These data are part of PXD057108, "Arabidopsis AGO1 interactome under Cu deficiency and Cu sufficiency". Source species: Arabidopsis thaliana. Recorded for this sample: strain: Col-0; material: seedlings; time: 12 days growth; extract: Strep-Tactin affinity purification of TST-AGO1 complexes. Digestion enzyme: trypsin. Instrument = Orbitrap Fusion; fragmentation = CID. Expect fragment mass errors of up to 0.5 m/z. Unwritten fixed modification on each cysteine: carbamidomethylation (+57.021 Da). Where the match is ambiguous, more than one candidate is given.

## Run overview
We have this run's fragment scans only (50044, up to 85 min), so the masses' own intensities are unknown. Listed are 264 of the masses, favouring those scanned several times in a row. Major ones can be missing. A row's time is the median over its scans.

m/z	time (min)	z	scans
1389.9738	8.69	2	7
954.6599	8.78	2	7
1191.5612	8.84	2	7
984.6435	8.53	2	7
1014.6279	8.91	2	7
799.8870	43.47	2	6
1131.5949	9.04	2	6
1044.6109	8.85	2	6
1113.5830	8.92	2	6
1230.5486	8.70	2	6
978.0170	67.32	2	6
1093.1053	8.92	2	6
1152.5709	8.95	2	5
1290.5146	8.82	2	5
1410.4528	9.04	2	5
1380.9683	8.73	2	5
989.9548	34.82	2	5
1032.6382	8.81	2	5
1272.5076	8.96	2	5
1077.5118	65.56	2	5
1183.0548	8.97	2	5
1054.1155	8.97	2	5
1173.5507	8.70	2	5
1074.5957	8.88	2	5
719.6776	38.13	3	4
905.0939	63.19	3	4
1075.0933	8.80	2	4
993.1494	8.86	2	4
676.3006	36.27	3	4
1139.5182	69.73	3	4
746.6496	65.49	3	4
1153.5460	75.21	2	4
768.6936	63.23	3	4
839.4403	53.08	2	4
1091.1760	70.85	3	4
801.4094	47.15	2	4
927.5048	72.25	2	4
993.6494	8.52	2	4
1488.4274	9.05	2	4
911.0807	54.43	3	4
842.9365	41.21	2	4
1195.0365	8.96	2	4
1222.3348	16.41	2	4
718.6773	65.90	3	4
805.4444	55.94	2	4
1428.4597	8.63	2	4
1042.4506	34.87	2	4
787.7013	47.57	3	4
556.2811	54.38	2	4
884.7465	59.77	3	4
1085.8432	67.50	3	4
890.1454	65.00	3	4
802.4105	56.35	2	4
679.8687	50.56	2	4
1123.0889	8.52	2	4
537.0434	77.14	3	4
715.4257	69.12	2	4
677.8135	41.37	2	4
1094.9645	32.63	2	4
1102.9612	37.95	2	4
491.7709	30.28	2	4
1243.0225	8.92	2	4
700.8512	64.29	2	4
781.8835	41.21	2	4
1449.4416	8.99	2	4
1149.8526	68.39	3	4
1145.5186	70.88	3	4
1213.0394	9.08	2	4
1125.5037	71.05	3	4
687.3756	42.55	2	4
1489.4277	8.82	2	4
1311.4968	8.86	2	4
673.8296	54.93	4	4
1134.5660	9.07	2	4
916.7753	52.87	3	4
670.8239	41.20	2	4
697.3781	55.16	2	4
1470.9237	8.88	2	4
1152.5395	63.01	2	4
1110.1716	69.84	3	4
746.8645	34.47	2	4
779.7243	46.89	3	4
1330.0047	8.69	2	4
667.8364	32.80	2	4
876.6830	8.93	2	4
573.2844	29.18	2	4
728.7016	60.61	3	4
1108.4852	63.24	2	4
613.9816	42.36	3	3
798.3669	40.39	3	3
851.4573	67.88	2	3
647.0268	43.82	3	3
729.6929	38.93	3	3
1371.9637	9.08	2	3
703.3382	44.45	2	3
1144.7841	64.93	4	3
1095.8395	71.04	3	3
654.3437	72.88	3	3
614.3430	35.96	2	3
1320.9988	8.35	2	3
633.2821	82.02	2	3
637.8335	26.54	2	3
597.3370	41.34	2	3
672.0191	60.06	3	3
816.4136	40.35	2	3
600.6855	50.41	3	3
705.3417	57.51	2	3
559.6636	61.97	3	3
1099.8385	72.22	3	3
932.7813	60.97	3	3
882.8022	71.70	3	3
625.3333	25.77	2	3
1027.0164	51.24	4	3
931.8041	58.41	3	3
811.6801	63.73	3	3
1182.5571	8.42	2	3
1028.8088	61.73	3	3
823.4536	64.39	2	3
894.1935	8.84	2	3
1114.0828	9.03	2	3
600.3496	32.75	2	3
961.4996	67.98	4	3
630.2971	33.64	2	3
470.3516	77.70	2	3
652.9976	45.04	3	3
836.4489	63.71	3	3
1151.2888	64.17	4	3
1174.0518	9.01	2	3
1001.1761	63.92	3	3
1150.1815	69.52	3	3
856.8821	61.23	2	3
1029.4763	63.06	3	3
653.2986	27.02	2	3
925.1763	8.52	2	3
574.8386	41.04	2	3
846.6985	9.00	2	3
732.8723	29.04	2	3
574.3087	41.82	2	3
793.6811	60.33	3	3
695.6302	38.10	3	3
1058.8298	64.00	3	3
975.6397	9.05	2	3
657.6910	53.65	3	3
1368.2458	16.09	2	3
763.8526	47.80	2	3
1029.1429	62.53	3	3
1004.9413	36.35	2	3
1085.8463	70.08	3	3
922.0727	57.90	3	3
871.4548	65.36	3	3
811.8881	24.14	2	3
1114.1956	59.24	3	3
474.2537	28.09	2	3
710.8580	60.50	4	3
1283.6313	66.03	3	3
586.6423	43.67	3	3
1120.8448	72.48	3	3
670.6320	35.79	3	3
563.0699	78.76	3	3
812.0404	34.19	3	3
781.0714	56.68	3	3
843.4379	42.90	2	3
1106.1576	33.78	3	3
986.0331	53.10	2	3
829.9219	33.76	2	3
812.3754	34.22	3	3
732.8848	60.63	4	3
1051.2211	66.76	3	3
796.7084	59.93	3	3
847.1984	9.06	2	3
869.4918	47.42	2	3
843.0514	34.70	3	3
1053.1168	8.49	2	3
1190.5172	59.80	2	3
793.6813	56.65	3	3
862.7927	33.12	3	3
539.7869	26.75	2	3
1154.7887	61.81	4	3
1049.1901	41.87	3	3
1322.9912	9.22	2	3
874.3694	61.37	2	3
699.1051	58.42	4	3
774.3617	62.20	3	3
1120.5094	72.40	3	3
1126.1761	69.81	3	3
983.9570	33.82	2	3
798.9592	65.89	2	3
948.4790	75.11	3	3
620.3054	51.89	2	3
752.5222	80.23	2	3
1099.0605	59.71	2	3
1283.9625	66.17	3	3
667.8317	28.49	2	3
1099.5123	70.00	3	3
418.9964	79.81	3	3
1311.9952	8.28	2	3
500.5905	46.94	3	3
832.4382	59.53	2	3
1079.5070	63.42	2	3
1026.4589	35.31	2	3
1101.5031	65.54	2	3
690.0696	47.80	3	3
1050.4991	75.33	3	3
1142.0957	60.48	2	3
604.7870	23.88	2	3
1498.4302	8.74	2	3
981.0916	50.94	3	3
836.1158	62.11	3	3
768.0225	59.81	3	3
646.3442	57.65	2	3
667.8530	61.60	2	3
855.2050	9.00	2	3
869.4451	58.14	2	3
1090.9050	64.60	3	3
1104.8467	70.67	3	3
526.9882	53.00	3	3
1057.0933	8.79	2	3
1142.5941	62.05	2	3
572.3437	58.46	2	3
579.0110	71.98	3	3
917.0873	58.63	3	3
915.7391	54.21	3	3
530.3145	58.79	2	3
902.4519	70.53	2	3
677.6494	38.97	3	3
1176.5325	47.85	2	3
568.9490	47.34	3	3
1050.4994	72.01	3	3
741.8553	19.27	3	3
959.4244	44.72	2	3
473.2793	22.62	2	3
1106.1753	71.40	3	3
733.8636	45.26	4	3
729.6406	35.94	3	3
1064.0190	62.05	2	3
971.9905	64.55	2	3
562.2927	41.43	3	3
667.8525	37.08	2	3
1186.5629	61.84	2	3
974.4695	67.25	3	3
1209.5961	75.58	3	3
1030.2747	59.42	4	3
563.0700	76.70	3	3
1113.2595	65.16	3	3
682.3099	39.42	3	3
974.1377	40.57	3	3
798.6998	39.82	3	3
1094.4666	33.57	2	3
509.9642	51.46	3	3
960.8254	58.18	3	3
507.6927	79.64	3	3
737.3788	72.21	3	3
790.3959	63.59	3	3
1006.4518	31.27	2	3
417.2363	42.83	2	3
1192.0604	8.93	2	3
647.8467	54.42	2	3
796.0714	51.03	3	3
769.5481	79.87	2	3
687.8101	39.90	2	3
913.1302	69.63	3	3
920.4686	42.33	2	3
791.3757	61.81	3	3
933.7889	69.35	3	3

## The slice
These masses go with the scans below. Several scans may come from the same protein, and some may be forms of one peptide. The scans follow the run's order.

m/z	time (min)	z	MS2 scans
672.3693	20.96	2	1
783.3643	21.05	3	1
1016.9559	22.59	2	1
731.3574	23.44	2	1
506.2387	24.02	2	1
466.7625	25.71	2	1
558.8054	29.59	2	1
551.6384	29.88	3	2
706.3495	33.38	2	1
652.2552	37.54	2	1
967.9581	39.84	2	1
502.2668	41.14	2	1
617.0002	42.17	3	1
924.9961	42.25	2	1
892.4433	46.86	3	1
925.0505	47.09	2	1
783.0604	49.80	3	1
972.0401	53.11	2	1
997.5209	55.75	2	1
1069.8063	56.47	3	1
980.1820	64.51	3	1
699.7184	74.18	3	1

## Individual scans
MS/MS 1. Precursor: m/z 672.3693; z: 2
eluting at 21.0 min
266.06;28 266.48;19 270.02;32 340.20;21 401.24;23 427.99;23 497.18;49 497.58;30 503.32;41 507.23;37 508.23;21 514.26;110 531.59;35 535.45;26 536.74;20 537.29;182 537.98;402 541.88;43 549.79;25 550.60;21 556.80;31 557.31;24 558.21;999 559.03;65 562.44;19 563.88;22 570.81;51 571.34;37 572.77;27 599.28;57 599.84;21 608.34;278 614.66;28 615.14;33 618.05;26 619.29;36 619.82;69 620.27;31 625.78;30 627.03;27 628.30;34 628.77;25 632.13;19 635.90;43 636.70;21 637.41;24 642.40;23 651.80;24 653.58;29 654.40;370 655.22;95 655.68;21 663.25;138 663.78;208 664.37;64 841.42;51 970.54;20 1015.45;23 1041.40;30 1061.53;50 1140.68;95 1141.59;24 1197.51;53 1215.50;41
Possible peptides:
  KAELQRDEAVGK | 0.99
From: hypothetical protein (AT9943_LOCUS21853, A0A7G2FHA0)
Explained peaks:
503.32 → y5+
608.34 → y11++
663.25 → parent-H2O++
841.42 → b7+
970.54 → b8+
1015.45 → y9+
1041.40 → b9+
1140.68 → b10+
1141.59 → b10+ isotope
1215.50 → y11+

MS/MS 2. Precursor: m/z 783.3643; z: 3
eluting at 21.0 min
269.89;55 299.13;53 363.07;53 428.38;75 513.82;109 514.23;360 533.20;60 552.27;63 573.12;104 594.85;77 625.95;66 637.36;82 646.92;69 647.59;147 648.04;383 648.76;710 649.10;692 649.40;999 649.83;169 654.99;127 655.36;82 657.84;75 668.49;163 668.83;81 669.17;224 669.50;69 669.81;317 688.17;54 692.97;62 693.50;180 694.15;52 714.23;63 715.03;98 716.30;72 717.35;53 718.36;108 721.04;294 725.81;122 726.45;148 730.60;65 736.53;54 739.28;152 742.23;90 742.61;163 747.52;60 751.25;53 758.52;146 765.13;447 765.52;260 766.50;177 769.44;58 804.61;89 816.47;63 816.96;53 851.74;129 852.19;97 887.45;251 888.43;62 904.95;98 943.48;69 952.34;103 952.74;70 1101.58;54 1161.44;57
Possible peptides:
  STKEAEASPSGDTAEPEEKQEK | 0.90
From: Phosphatidate phosphatase PAH2 (PAH2, Q9FMN2)
Explained peaks:
299.13 → b3-H2O+
514.23 → b11-H2O++ or y4-H2O+
594.85 → y10++
649.40 → b19+++
657.84 → b14-H2O++
721.04 → y20+++
804.61 → b8+
816.47 → y15++
851.74 → y16++
887.45 → y7+
888.43 → y7+ isotope
952.34 → y18++
1101.58 → b21++

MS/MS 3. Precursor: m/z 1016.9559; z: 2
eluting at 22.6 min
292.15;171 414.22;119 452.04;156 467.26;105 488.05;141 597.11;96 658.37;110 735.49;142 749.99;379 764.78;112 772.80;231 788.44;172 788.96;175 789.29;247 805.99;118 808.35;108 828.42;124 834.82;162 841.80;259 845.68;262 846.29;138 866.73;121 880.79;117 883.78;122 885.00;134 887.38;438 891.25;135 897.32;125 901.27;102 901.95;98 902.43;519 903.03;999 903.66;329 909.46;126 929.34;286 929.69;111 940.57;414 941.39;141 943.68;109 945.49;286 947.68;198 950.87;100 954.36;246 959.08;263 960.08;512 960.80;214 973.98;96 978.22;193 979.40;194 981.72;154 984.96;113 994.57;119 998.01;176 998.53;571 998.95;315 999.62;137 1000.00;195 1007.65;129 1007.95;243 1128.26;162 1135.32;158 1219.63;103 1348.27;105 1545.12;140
Possible peptides: unknown

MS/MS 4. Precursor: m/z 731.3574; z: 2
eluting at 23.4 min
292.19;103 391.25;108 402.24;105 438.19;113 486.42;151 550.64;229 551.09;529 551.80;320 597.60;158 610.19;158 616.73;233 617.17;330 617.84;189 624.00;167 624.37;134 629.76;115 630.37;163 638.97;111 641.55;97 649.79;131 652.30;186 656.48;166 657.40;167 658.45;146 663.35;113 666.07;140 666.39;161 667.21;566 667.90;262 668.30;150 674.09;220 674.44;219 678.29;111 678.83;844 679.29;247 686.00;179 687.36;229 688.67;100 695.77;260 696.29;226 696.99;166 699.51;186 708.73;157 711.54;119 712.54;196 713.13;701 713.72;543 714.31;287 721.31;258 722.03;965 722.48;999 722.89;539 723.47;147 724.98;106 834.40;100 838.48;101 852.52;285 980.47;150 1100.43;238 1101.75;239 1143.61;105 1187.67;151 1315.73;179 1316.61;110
Possible peptides:
  ASCYKEVGEYKK | 0.99
From: Tetratricopeptide repeat (TPR)-like superfamily protein (At3g16760, A0A654F7W2)
Explained peaks:
438.19 → y3+
610.19 → b5+
624.37 → y5+
652.30 → y10++
721.31 → b6-H2O+
722.48 → parent-H2O++
834.40 → y7-H2O+
838.48 → b7+
852.52 → y7+
980.47 → y8+
1143.61 → y9+
1187.67 → b10+
1315.73 → b11+
1316.61 → b11+ isotope

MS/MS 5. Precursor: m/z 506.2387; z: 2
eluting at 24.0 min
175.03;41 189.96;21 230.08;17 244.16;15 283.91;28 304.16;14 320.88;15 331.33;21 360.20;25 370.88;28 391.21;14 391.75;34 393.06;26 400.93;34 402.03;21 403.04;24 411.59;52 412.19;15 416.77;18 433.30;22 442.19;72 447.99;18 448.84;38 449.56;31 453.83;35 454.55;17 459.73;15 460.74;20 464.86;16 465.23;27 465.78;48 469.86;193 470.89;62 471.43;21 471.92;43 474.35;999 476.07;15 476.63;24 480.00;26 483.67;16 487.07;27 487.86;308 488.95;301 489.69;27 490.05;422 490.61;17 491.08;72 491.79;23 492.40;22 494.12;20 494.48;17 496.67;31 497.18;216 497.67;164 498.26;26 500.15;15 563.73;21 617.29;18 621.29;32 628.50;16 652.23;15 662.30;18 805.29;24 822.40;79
Possible peptides:
  [Acetyl]-M[Oxidation]NSNFGKR | 0.95
From: Tetratricopeptide repeat (TPR)-like superfamily protein (At3g16760, A0A654F7W2)
Explained peaks:
175.03 → y1+
189.96 → b1+
360.20 → y3+
487.07 → b4-H2O+
497.18 → parent-H2O++
621.29 → y5+
805.29 → y7-NH3+
822.40 → y7+

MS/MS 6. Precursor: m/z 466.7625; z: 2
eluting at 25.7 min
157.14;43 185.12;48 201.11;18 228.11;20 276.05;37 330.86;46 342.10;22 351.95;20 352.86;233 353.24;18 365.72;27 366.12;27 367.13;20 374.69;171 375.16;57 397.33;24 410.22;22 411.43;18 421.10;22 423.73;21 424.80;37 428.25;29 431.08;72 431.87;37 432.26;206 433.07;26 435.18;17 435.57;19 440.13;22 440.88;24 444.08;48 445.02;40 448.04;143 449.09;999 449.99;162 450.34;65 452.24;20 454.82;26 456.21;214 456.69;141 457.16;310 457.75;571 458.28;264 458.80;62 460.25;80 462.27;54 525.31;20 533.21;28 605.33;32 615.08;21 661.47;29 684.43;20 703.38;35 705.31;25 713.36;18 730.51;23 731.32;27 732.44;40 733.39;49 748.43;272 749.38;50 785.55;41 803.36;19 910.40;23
Possible peptides:
  AISQASVTR | 0.99
From: Phosphatidate phosphatase PAH2 (PAH2, Q9FMN2)
Explained peaks:
185.12 → b2+
276.05 → y2+
374.69 → y7++
375.16 → y3+
457.75 → parent-H2O++
462.27 → y4+
533.21 → y5+
661.47 → y6+
731.32 → y7-NH3+
748.43 → y7+
749.38 → y7+ isotope

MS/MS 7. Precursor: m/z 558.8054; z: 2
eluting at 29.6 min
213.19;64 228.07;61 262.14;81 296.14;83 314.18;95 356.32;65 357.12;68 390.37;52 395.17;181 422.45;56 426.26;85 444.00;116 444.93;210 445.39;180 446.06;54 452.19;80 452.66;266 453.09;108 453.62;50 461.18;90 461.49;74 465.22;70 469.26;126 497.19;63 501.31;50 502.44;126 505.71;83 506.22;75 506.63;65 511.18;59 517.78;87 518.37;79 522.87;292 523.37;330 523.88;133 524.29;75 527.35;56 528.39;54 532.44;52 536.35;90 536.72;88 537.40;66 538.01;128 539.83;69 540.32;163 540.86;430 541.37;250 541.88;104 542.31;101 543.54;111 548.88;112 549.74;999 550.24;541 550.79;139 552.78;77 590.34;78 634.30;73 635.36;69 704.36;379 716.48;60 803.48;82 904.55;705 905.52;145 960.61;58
Possible peptides:
  VITVNEAQSR | 0.99
From: Glycine-rich RNA-binding protein 8 (RBG8, Q03251)
Explained peaks:
213.19 → b2+
262.14 → y2+
296.14 → b3-H2O+
314.18 → b3+
390.37 → y3+
395.17 → b4-H2O+
452.66 → y8++
461.18 → y4+
527.35 → b5+
549.74 → parent-H2O++
590.34 → y5+
704.36 → y6+
803.48 → y7+
904.55 → y8+
905.52 → y8+ isotope

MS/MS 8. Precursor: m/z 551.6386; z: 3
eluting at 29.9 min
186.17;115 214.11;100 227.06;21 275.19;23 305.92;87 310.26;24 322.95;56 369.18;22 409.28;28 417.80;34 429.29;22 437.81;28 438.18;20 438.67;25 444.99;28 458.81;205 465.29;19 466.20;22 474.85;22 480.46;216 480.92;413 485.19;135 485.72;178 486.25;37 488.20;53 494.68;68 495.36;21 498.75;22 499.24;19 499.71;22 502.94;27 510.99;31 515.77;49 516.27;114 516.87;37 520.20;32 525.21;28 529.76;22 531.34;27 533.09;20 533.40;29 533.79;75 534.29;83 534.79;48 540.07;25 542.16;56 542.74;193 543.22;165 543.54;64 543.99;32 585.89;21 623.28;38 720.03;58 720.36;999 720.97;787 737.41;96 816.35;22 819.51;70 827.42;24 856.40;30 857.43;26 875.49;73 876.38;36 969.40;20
Possible peptides:
  NVPLKNAPPVSASGSSK | 0.90
From: Tetratricopeptide repeat (TPR)-like superfamily protein (At3g16760, A0A654F7W2)
Explained peaks:
186.17 → a2+
214.11 → b2+
417.80 → b8++
458.81 → y10++
465.29 → y5+
480.92 → y15+++
485.19 → y11-H2O++
516.27 → b10++
534.29 → b5-H2O+
542.74 → y12-NH3++ or y12-H2O++
623.28 → y7+
720.36 → y15++
737.41 → b7+
819.51 → y9+

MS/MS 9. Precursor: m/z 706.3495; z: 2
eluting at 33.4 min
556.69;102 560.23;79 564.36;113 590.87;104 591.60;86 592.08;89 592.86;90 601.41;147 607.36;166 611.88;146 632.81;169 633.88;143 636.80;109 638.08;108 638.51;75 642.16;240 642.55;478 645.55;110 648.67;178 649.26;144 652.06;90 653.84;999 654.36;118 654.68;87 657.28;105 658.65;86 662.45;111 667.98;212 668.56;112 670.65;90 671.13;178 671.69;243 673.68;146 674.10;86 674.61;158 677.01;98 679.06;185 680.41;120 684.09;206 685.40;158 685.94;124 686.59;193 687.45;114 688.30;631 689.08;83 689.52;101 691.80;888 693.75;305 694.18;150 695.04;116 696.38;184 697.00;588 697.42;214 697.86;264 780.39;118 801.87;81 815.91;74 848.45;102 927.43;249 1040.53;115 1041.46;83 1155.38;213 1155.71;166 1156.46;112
Possible peptides:
  KKDIFTDEMER | 0.90
From: Phosphatidate phosphatase PAH2 (PAH2, Q9FMN2)
Explained peaks:
564.36 → y4+
642.55 → y10++
697.00 → parent-H2O++
780.39 → y6+
848.45 → b7+
927.43 → y7+
1040.53 → y8+
1041.46 → y8+ isotope
1155.38 → y9+

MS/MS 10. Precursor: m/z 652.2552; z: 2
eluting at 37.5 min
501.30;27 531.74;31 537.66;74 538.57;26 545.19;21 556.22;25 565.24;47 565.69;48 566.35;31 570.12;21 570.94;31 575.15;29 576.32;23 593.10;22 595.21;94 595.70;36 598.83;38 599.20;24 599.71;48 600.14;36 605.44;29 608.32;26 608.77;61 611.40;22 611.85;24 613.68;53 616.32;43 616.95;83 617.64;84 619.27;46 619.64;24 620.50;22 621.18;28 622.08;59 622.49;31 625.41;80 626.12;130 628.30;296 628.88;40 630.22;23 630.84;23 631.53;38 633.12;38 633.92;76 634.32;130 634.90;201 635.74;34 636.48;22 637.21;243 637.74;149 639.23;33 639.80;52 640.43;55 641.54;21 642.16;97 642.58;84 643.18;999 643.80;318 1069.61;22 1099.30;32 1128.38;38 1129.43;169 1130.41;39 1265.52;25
Possible peptides: not identified

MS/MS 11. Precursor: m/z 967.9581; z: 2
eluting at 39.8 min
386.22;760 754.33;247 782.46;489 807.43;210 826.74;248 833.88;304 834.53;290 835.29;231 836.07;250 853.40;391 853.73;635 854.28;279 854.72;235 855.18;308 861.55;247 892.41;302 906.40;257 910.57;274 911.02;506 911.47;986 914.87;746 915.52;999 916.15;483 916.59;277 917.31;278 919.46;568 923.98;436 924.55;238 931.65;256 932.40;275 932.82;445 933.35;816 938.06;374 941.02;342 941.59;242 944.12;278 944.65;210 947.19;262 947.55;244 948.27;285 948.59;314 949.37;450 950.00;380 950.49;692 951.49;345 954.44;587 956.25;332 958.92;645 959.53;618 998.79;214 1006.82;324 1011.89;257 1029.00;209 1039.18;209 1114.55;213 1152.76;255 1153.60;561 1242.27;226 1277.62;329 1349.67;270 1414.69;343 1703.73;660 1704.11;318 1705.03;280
Possible peptides:
  AMRDAIEEMNGKELDGR | 0.90
From: Glycine-rich RNA-binding protein 8 (RBG8, Q03251)
Explained peaks:
932.82 → y16++
958.92 → parent-H2O++
1277.62 → y11+
1703.73 → b15+

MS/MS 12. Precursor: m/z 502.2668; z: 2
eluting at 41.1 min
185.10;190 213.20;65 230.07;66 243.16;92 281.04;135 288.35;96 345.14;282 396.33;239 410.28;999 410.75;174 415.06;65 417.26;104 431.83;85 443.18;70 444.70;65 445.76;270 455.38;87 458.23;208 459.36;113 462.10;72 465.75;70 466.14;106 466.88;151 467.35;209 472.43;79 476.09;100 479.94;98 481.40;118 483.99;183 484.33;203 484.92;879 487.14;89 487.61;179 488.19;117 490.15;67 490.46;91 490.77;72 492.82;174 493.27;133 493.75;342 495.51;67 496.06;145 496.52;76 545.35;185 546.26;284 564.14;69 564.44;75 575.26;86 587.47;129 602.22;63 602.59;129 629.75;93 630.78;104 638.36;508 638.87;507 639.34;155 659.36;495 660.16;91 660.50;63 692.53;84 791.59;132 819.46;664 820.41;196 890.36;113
Possible peptides:
  IACLEEIR | 0.99
From: Phosphatidate phosphatase PAH2 (PAH2, Q9FMN2)
Explained peaks:
185.10 → b2+
345.14 → b3+
410.28 → y6++
417.26 → y3+
445.76 → y7++
458.23 → b4+
493.27 → parent-H2O++
546.26 → y4+
659.36 → y5+
660.16 → y5+ isotope
819.46 → y6+
820.41 → y6+ isotope
890.36 → y7+

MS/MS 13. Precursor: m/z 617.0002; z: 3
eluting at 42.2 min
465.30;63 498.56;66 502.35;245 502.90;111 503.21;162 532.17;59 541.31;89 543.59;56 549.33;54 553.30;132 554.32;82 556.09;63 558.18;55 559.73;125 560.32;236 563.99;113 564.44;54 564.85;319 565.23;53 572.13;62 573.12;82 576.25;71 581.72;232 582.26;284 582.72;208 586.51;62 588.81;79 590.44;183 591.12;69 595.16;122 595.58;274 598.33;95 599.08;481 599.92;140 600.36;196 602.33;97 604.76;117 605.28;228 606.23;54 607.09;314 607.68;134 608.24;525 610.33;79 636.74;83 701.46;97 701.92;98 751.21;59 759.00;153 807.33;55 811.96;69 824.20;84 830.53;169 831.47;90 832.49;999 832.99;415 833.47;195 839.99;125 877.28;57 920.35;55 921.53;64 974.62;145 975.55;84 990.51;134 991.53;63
Possible peptides:
  GKFDEETLVNVNSIKR | 0.99
From: FLUCTUATING-LIGHT-ACCLIMATION protein 1, chloroplastic (FLAP1, Q8RWI0)
Explained peaks:
465.30 → y8++
600.36 → y5-NH3+
701.46 → y12++
759.00 → y13++
807.33 → b7+
830.53 → y7+
831.47 → y7+ isotope
832.49 → y14++
920.35 → b8+

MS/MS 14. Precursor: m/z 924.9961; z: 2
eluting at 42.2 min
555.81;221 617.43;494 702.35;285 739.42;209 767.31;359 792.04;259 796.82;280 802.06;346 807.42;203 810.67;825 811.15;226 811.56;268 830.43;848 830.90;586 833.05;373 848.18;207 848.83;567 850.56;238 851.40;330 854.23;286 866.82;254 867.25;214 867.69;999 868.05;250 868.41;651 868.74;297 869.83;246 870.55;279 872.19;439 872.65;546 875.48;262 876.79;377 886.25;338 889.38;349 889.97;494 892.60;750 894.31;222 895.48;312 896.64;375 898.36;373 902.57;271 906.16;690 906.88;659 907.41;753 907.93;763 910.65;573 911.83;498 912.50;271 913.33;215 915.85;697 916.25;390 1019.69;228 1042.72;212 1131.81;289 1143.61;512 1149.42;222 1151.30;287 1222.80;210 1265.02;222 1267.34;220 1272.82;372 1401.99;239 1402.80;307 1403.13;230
Possible peptides:
  GKFDEETLVNVNSIKR | 0.90
From: FLUCTUATING-LIGHT-ACCLIMATION protein 1, chloroplastic (FLAP1, Q8RWI0)
Explained peaks:
617.43 → y5+
807.42 → b7+
830.43 → y7+
896.64 → y15++
902.57 → b8-H2O+
912.50 → y8-NH3+
915.85 → parent-H2O++
1019.69 → b9+
1042.72 → y9+
1143.61 → y10+
1272.82 → y11+
1401.99 → y12+

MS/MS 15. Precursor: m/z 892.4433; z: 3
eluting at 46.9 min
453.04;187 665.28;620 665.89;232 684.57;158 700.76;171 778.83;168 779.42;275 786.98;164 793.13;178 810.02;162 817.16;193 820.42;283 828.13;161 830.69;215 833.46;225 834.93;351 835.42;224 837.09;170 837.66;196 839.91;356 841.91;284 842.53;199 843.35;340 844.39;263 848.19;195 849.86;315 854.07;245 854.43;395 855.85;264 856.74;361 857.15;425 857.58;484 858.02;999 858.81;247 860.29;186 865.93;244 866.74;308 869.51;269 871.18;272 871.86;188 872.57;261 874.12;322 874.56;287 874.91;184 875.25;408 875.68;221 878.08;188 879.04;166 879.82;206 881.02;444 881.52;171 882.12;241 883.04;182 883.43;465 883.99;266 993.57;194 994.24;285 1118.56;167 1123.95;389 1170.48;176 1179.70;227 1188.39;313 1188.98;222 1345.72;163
Possible peptides:
  DAIEEMNGKELDGRVITVNEAQSR with an M+1 precursor | 0.35
  other | 0.65
From: Glycine-rich RNA-binding protein 8 (RBG8, Q03251), if the peptide is right
Explained peaks:
665.28 → y12++
779.42 → y14++
820.42 → b15-H2O++
854.07 → y23+++
860.29 → b8+
993.57 → y18++
1123.95 → y20++
1188.39 → y21++
1345.72 → b12+

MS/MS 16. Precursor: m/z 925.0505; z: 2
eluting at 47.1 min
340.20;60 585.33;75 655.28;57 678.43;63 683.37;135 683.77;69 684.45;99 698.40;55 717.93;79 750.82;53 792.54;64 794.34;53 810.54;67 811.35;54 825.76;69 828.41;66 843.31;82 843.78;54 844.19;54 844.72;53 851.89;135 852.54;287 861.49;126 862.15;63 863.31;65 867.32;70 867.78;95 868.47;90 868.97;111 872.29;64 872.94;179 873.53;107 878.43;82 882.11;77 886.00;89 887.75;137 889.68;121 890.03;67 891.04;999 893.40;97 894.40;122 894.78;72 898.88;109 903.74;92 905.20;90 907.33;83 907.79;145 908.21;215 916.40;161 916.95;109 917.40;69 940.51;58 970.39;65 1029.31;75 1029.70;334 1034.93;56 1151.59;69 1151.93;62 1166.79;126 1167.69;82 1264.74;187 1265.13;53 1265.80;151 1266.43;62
Possible peptides:
  NRVISIPLEELPNKVK | 0.90
From: Calcium sensing receptor, chloroplastic (CAS, Q9FN48)
Explained peaks:
585.33 → y5+
655.28 → a6+
683.37 → b6+
698.40 → y6+
810.54 → y7-NH3+
893.40 → b8+
1151.59 → b10+
1166.79 → y10+
1167.69 → y10+ isotope
1264.74 → b11+

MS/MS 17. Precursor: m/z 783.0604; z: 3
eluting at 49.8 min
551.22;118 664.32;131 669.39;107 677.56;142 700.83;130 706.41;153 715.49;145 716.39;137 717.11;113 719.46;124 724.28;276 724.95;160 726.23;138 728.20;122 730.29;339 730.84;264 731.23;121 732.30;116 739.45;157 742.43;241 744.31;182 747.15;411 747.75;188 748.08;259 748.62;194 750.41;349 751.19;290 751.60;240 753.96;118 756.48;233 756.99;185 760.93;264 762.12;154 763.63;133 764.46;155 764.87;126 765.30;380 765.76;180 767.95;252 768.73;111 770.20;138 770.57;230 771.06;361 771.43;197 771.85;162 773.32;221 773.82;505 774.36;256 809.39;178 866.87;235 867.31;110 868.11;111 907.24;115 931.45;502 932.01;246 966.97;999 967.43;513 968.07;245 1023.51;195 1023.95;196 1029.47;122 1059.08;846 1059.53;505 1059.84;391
Possible peptides:
  TEALAEDAVSGSDLDSKQELLR | 0.90
From: Phosphatidate phosphatase PAH2 (PAH2, Q9FMN2)
Explained peaks:
730.29 → b7+
773.82 → y14++
809.39 → y15++
931.45 → y17++
966.97 → y18++
1023.51 → y19++
1059.08 → y20++

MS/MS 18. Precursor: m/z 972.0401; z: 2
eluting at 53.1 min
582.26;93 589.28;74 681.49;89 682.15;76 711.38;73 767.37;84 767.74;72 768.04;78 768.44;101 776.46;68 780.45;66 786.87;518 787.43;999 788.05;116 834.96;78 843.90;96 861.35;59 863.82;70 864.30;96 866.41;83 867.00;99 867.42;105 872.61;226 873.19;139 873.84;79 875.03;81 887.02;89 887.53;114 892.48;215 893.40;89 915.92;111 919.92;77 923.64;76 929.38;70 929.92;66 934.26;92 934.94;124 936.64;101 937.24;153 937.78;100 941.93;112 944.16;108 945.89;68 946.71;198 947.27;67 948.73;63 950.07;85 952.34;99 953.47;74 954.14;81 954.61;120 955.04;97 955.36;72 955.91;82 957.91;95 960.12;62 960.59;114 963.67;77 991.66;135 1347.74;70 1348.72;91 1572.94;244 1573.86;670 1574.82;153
Possible peptides:
  AVSIPKDQIVSSLTEVEK | 0.99
From: Calcium sensing receptor, chloroplastic (CAS, Q9FN48)
Explained peaks:
711.38 → b7+
786.87 → y14++
887.02 → y16++
892.48 → y8+
893.40 → y8+ isotope
936.64 → y17++
991.66 → y9+
1347.74 → y12+
1572.94 → y14+

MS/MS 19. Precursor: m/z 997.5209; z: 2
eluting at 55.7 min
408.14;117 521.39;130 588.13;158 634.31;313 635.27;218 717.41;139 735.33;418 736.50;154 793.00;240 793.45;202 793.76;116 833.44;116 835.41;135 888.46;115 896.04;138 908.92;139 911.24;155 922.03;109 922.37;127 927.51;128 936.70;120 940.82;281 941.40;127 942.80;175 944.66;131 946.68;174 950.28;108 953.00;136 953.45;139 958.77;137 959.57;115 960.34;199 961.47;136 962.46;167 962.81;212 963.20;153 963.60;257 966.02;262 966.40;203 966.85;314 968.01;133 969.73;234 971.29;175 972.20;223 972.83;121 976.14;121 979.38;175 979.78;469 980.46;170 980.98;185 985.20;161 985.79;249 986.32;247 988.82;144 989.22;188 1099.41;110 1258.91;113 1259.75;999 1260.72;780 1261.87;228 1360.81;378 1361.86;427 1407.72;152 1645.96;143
Possible peptides:
  GYKGDLTPAQTLDLLCTK | 0.90
From: Calcium sensing receptor, chloroplastic (CAS, Q9FN48)
Explained peaks:
408.14 → y3+
521.39 → y4+ or b5+
634.31 → b6+ or y5+
717.41 → b7-H2O+
735.33 → b7+
736.50 → b7+ isotope
963.60 → y8+
988.82 → parent-H2O++
1259.75 → y11+
1260.72 → y11+ isotope
1360.81 → y12+
1645.96 → y15+

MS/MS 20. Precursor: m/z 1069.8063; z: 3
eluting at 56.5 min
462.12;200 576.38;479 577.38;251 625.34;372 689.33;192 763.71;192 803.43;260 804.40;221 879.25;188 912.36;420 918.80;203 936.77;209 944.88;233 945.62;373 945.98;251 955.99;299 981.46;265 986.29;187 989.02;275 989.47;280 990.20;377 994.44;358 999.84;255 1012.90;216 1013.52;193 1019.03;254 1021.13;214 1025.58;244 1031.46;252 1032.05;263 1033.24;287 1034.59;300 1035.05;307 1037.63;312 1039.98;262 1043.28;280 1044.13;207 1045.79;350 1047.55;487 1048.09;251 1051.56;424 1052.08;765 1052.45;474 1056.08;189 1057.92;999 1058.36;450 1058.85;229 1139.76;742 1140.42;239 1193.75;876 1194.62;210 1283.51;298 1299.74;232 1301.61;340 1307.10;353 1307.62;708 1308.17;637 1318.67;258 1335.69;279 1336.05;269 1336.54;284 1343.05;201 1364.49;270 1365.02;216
Possible peptides:
  TGGGM[Oxidation]GYSSNPSGFSGGYTSSGGFN[Deamidated]ANLGGPSMK with an M+2 precursor | 0.45
  TGGGM[Oxidation]GYSSNPSGFSGGYTSSGGFNAN[Deamidated]LGGPSMK with an M+2 precursor | 0.30
  TGGGM[Oxidation]GYSSNPSGFSGGYTSSGGFNANLGGPSMK with an M+3 precursor | 0.05
  other | 0.20
From: Tetratricopeptide repeat (TPR)-like superfamily protein (At3g16760, A0A654F7W2), if the peptide is right
Explained peaks for the first candidate:
462.12 → y4+
576.38 → y6+
689.33 → y7+
803.43 → y8+
945.62 → y20++
989.47 → y10+
1019.03 → y21++
1025.58 → b11+
1047.55 → y22++
1139.76 → y24++
1193.75 → y12+
1194.62 → y12+ isotope
1283.51 → y27++
1365.02 → y28++

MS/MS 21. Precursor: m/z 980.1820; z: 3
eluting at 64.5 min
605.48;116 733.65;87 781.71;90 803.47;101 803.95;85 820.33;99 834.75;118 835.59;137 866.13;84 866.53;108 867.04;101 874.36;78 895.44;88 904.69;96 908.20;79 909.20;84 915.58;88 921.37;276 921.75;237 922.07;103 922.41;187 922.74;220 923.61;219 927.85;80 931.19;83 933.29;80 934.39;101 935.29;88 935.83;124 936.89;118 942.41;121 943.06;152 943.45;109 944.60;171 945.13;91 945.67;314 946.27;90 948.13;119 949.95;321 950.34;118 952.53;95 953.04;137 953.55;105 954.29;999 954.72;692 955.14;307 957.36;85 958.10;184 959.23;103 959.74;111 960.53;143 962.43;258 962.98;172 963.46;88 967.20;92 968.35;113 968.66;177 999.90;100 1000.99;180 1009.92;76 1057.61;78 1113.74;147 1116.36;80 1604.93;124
Possible peptides: unknown

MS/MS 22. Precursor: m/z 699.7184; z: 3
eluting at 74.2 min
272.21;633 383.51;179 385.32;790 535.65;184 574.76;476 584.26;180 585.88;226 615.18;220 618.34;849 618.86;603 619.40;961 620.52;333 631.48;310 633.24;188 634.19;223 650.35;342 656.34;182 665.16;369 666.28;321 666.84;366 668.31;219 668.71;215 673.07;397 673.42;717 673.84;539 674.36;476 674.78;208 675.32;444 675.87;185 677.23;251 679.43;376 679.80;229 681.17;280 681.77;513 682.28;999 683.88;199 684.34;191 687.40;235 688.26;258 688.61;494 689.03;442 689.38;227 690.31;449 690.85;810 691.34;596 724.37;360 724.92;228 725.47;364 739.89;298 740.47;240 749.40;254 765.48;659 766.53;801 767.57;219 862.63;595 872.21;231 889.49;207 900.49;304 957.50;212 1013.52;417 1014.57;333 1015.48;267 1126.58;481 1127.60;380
Possible peptides:
  ALPDGPVVISPDGLFPSLFR | 0.90
From: Phosphatidate phosphatase PAH2 (PAH2, Q9FMN2)
Explained peaks:
574.76 → y10++
618.34 → y11++
619.40 → y5+
620.52 → y5+ isotope
650.35 → b7+
666.84 → b14++
724.37 → y13++
739.89 → b15++
749.40 → b8+
766.53 → y6+
767.57 → y6+ isotope
862.63 → b9+
957.50 → y18++
1013.52 → y19++

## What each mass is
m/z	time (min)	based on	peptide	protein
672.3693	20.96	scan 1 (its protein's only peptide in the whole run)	KAELQRDEAVGK	hypothetical protein (A0A7G2FHA0) (rests on one peptide)
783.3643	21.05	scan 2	STKEAEASPSGDTAEPEEKQEK	PAH2
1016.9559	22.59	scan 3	unlabelled	-
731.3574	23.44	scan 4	ASCYKEVGEYKK	Tetratricopeptide repeat (TPR)-like superfamily protein (A0A654F7W2)
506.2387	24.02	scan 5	[Acetyl]-M[Oxidation]NSNFGKR	Tetratricopeptide repeat (TPR)-like superfamily protein (A0A654F7W2)
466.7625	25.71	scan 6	AISQASVTR	PAH2
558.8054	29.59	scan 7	VITVNEAQSR	RBG8
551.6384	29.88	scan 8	NVPLKNAPPVSASGSSK	Tetratricopeptide repeat (TPR)-like superfamily protein (A0A654F7W2)
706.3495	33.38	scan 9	KKDIFTDEMER	PAH2
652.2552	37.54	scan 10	unlabelled	-
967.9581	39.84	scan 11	AMRDAIEEMNGKELDGR	RBG8
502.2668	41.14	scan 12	IACLEEIR	PAH2
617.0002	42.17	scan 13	GKFDEETLVNVNSIKR	FLAP1
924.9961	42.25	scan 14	GKFDEETLVNVNSIKR	FLAP1
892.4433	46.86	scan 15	DAIEEMNGKELDGRVITVNEAQSR with an M+1 precursor (only a guess)	RBG8, if the peptide is right
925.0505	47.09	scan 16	NRVISIPLEELPNKVK	CAS
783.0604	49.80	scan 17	TEALAEDAVSGSDLDSKQELLR	PAH2
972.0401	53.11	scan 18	AVSIPKDQIVSSLTEVEK	CAS
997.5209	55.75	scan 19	GYKGDLTPAQTLDLLCTK	CAS
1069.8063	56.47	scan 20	TGGGM[Oxidation]GYSSNPSGFSGGYTSSGGFN[Deamidated]ANLGGPSMK with an M+2 precursor (only a guess)	Tetratricopeptide repeat (TPR)-like superfamily protein (A0A654F7W2), if the peptide is right
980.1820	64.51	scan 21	unlabelled	-
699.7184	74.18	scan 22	ALPDGPVVISPDGLFPSLFR	PAH2

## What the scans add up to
- Scans 2, 6, 9, 12, 17 and 22: 6 peptides of Phosphatidate phosphatase PAH2 (PAH2, Q9FMN2). These scans cover residues 304-325, 456-466, 650-671, 782-790, 802-821 and 833-840 of its 930 residues.
- Scans 4, 5 and 8: 3 peptides of Tetratricopeptide repeat (TPR)-like superfamily protein (At3g16760, A0A654F7W2). These scans cover residues 1-8, 125-141 and 400-411 of its 475 residues. Scan 20 may belong here too.
- Scans 7 and 11: 2 peptides of Glycine-rich RNA-binding protein 8 (RBG8, Q03251). These scans cover residues 59-85 of its 169 residues. Scan 15 may belong here too.
- Scans 16, 18 and 19: 3 peptides of Calcium sensing receptor, chloroplastic (CAS, Q9FN48). These scans cover residues 58-75, 216-233 and 260-275 of its 387 residues.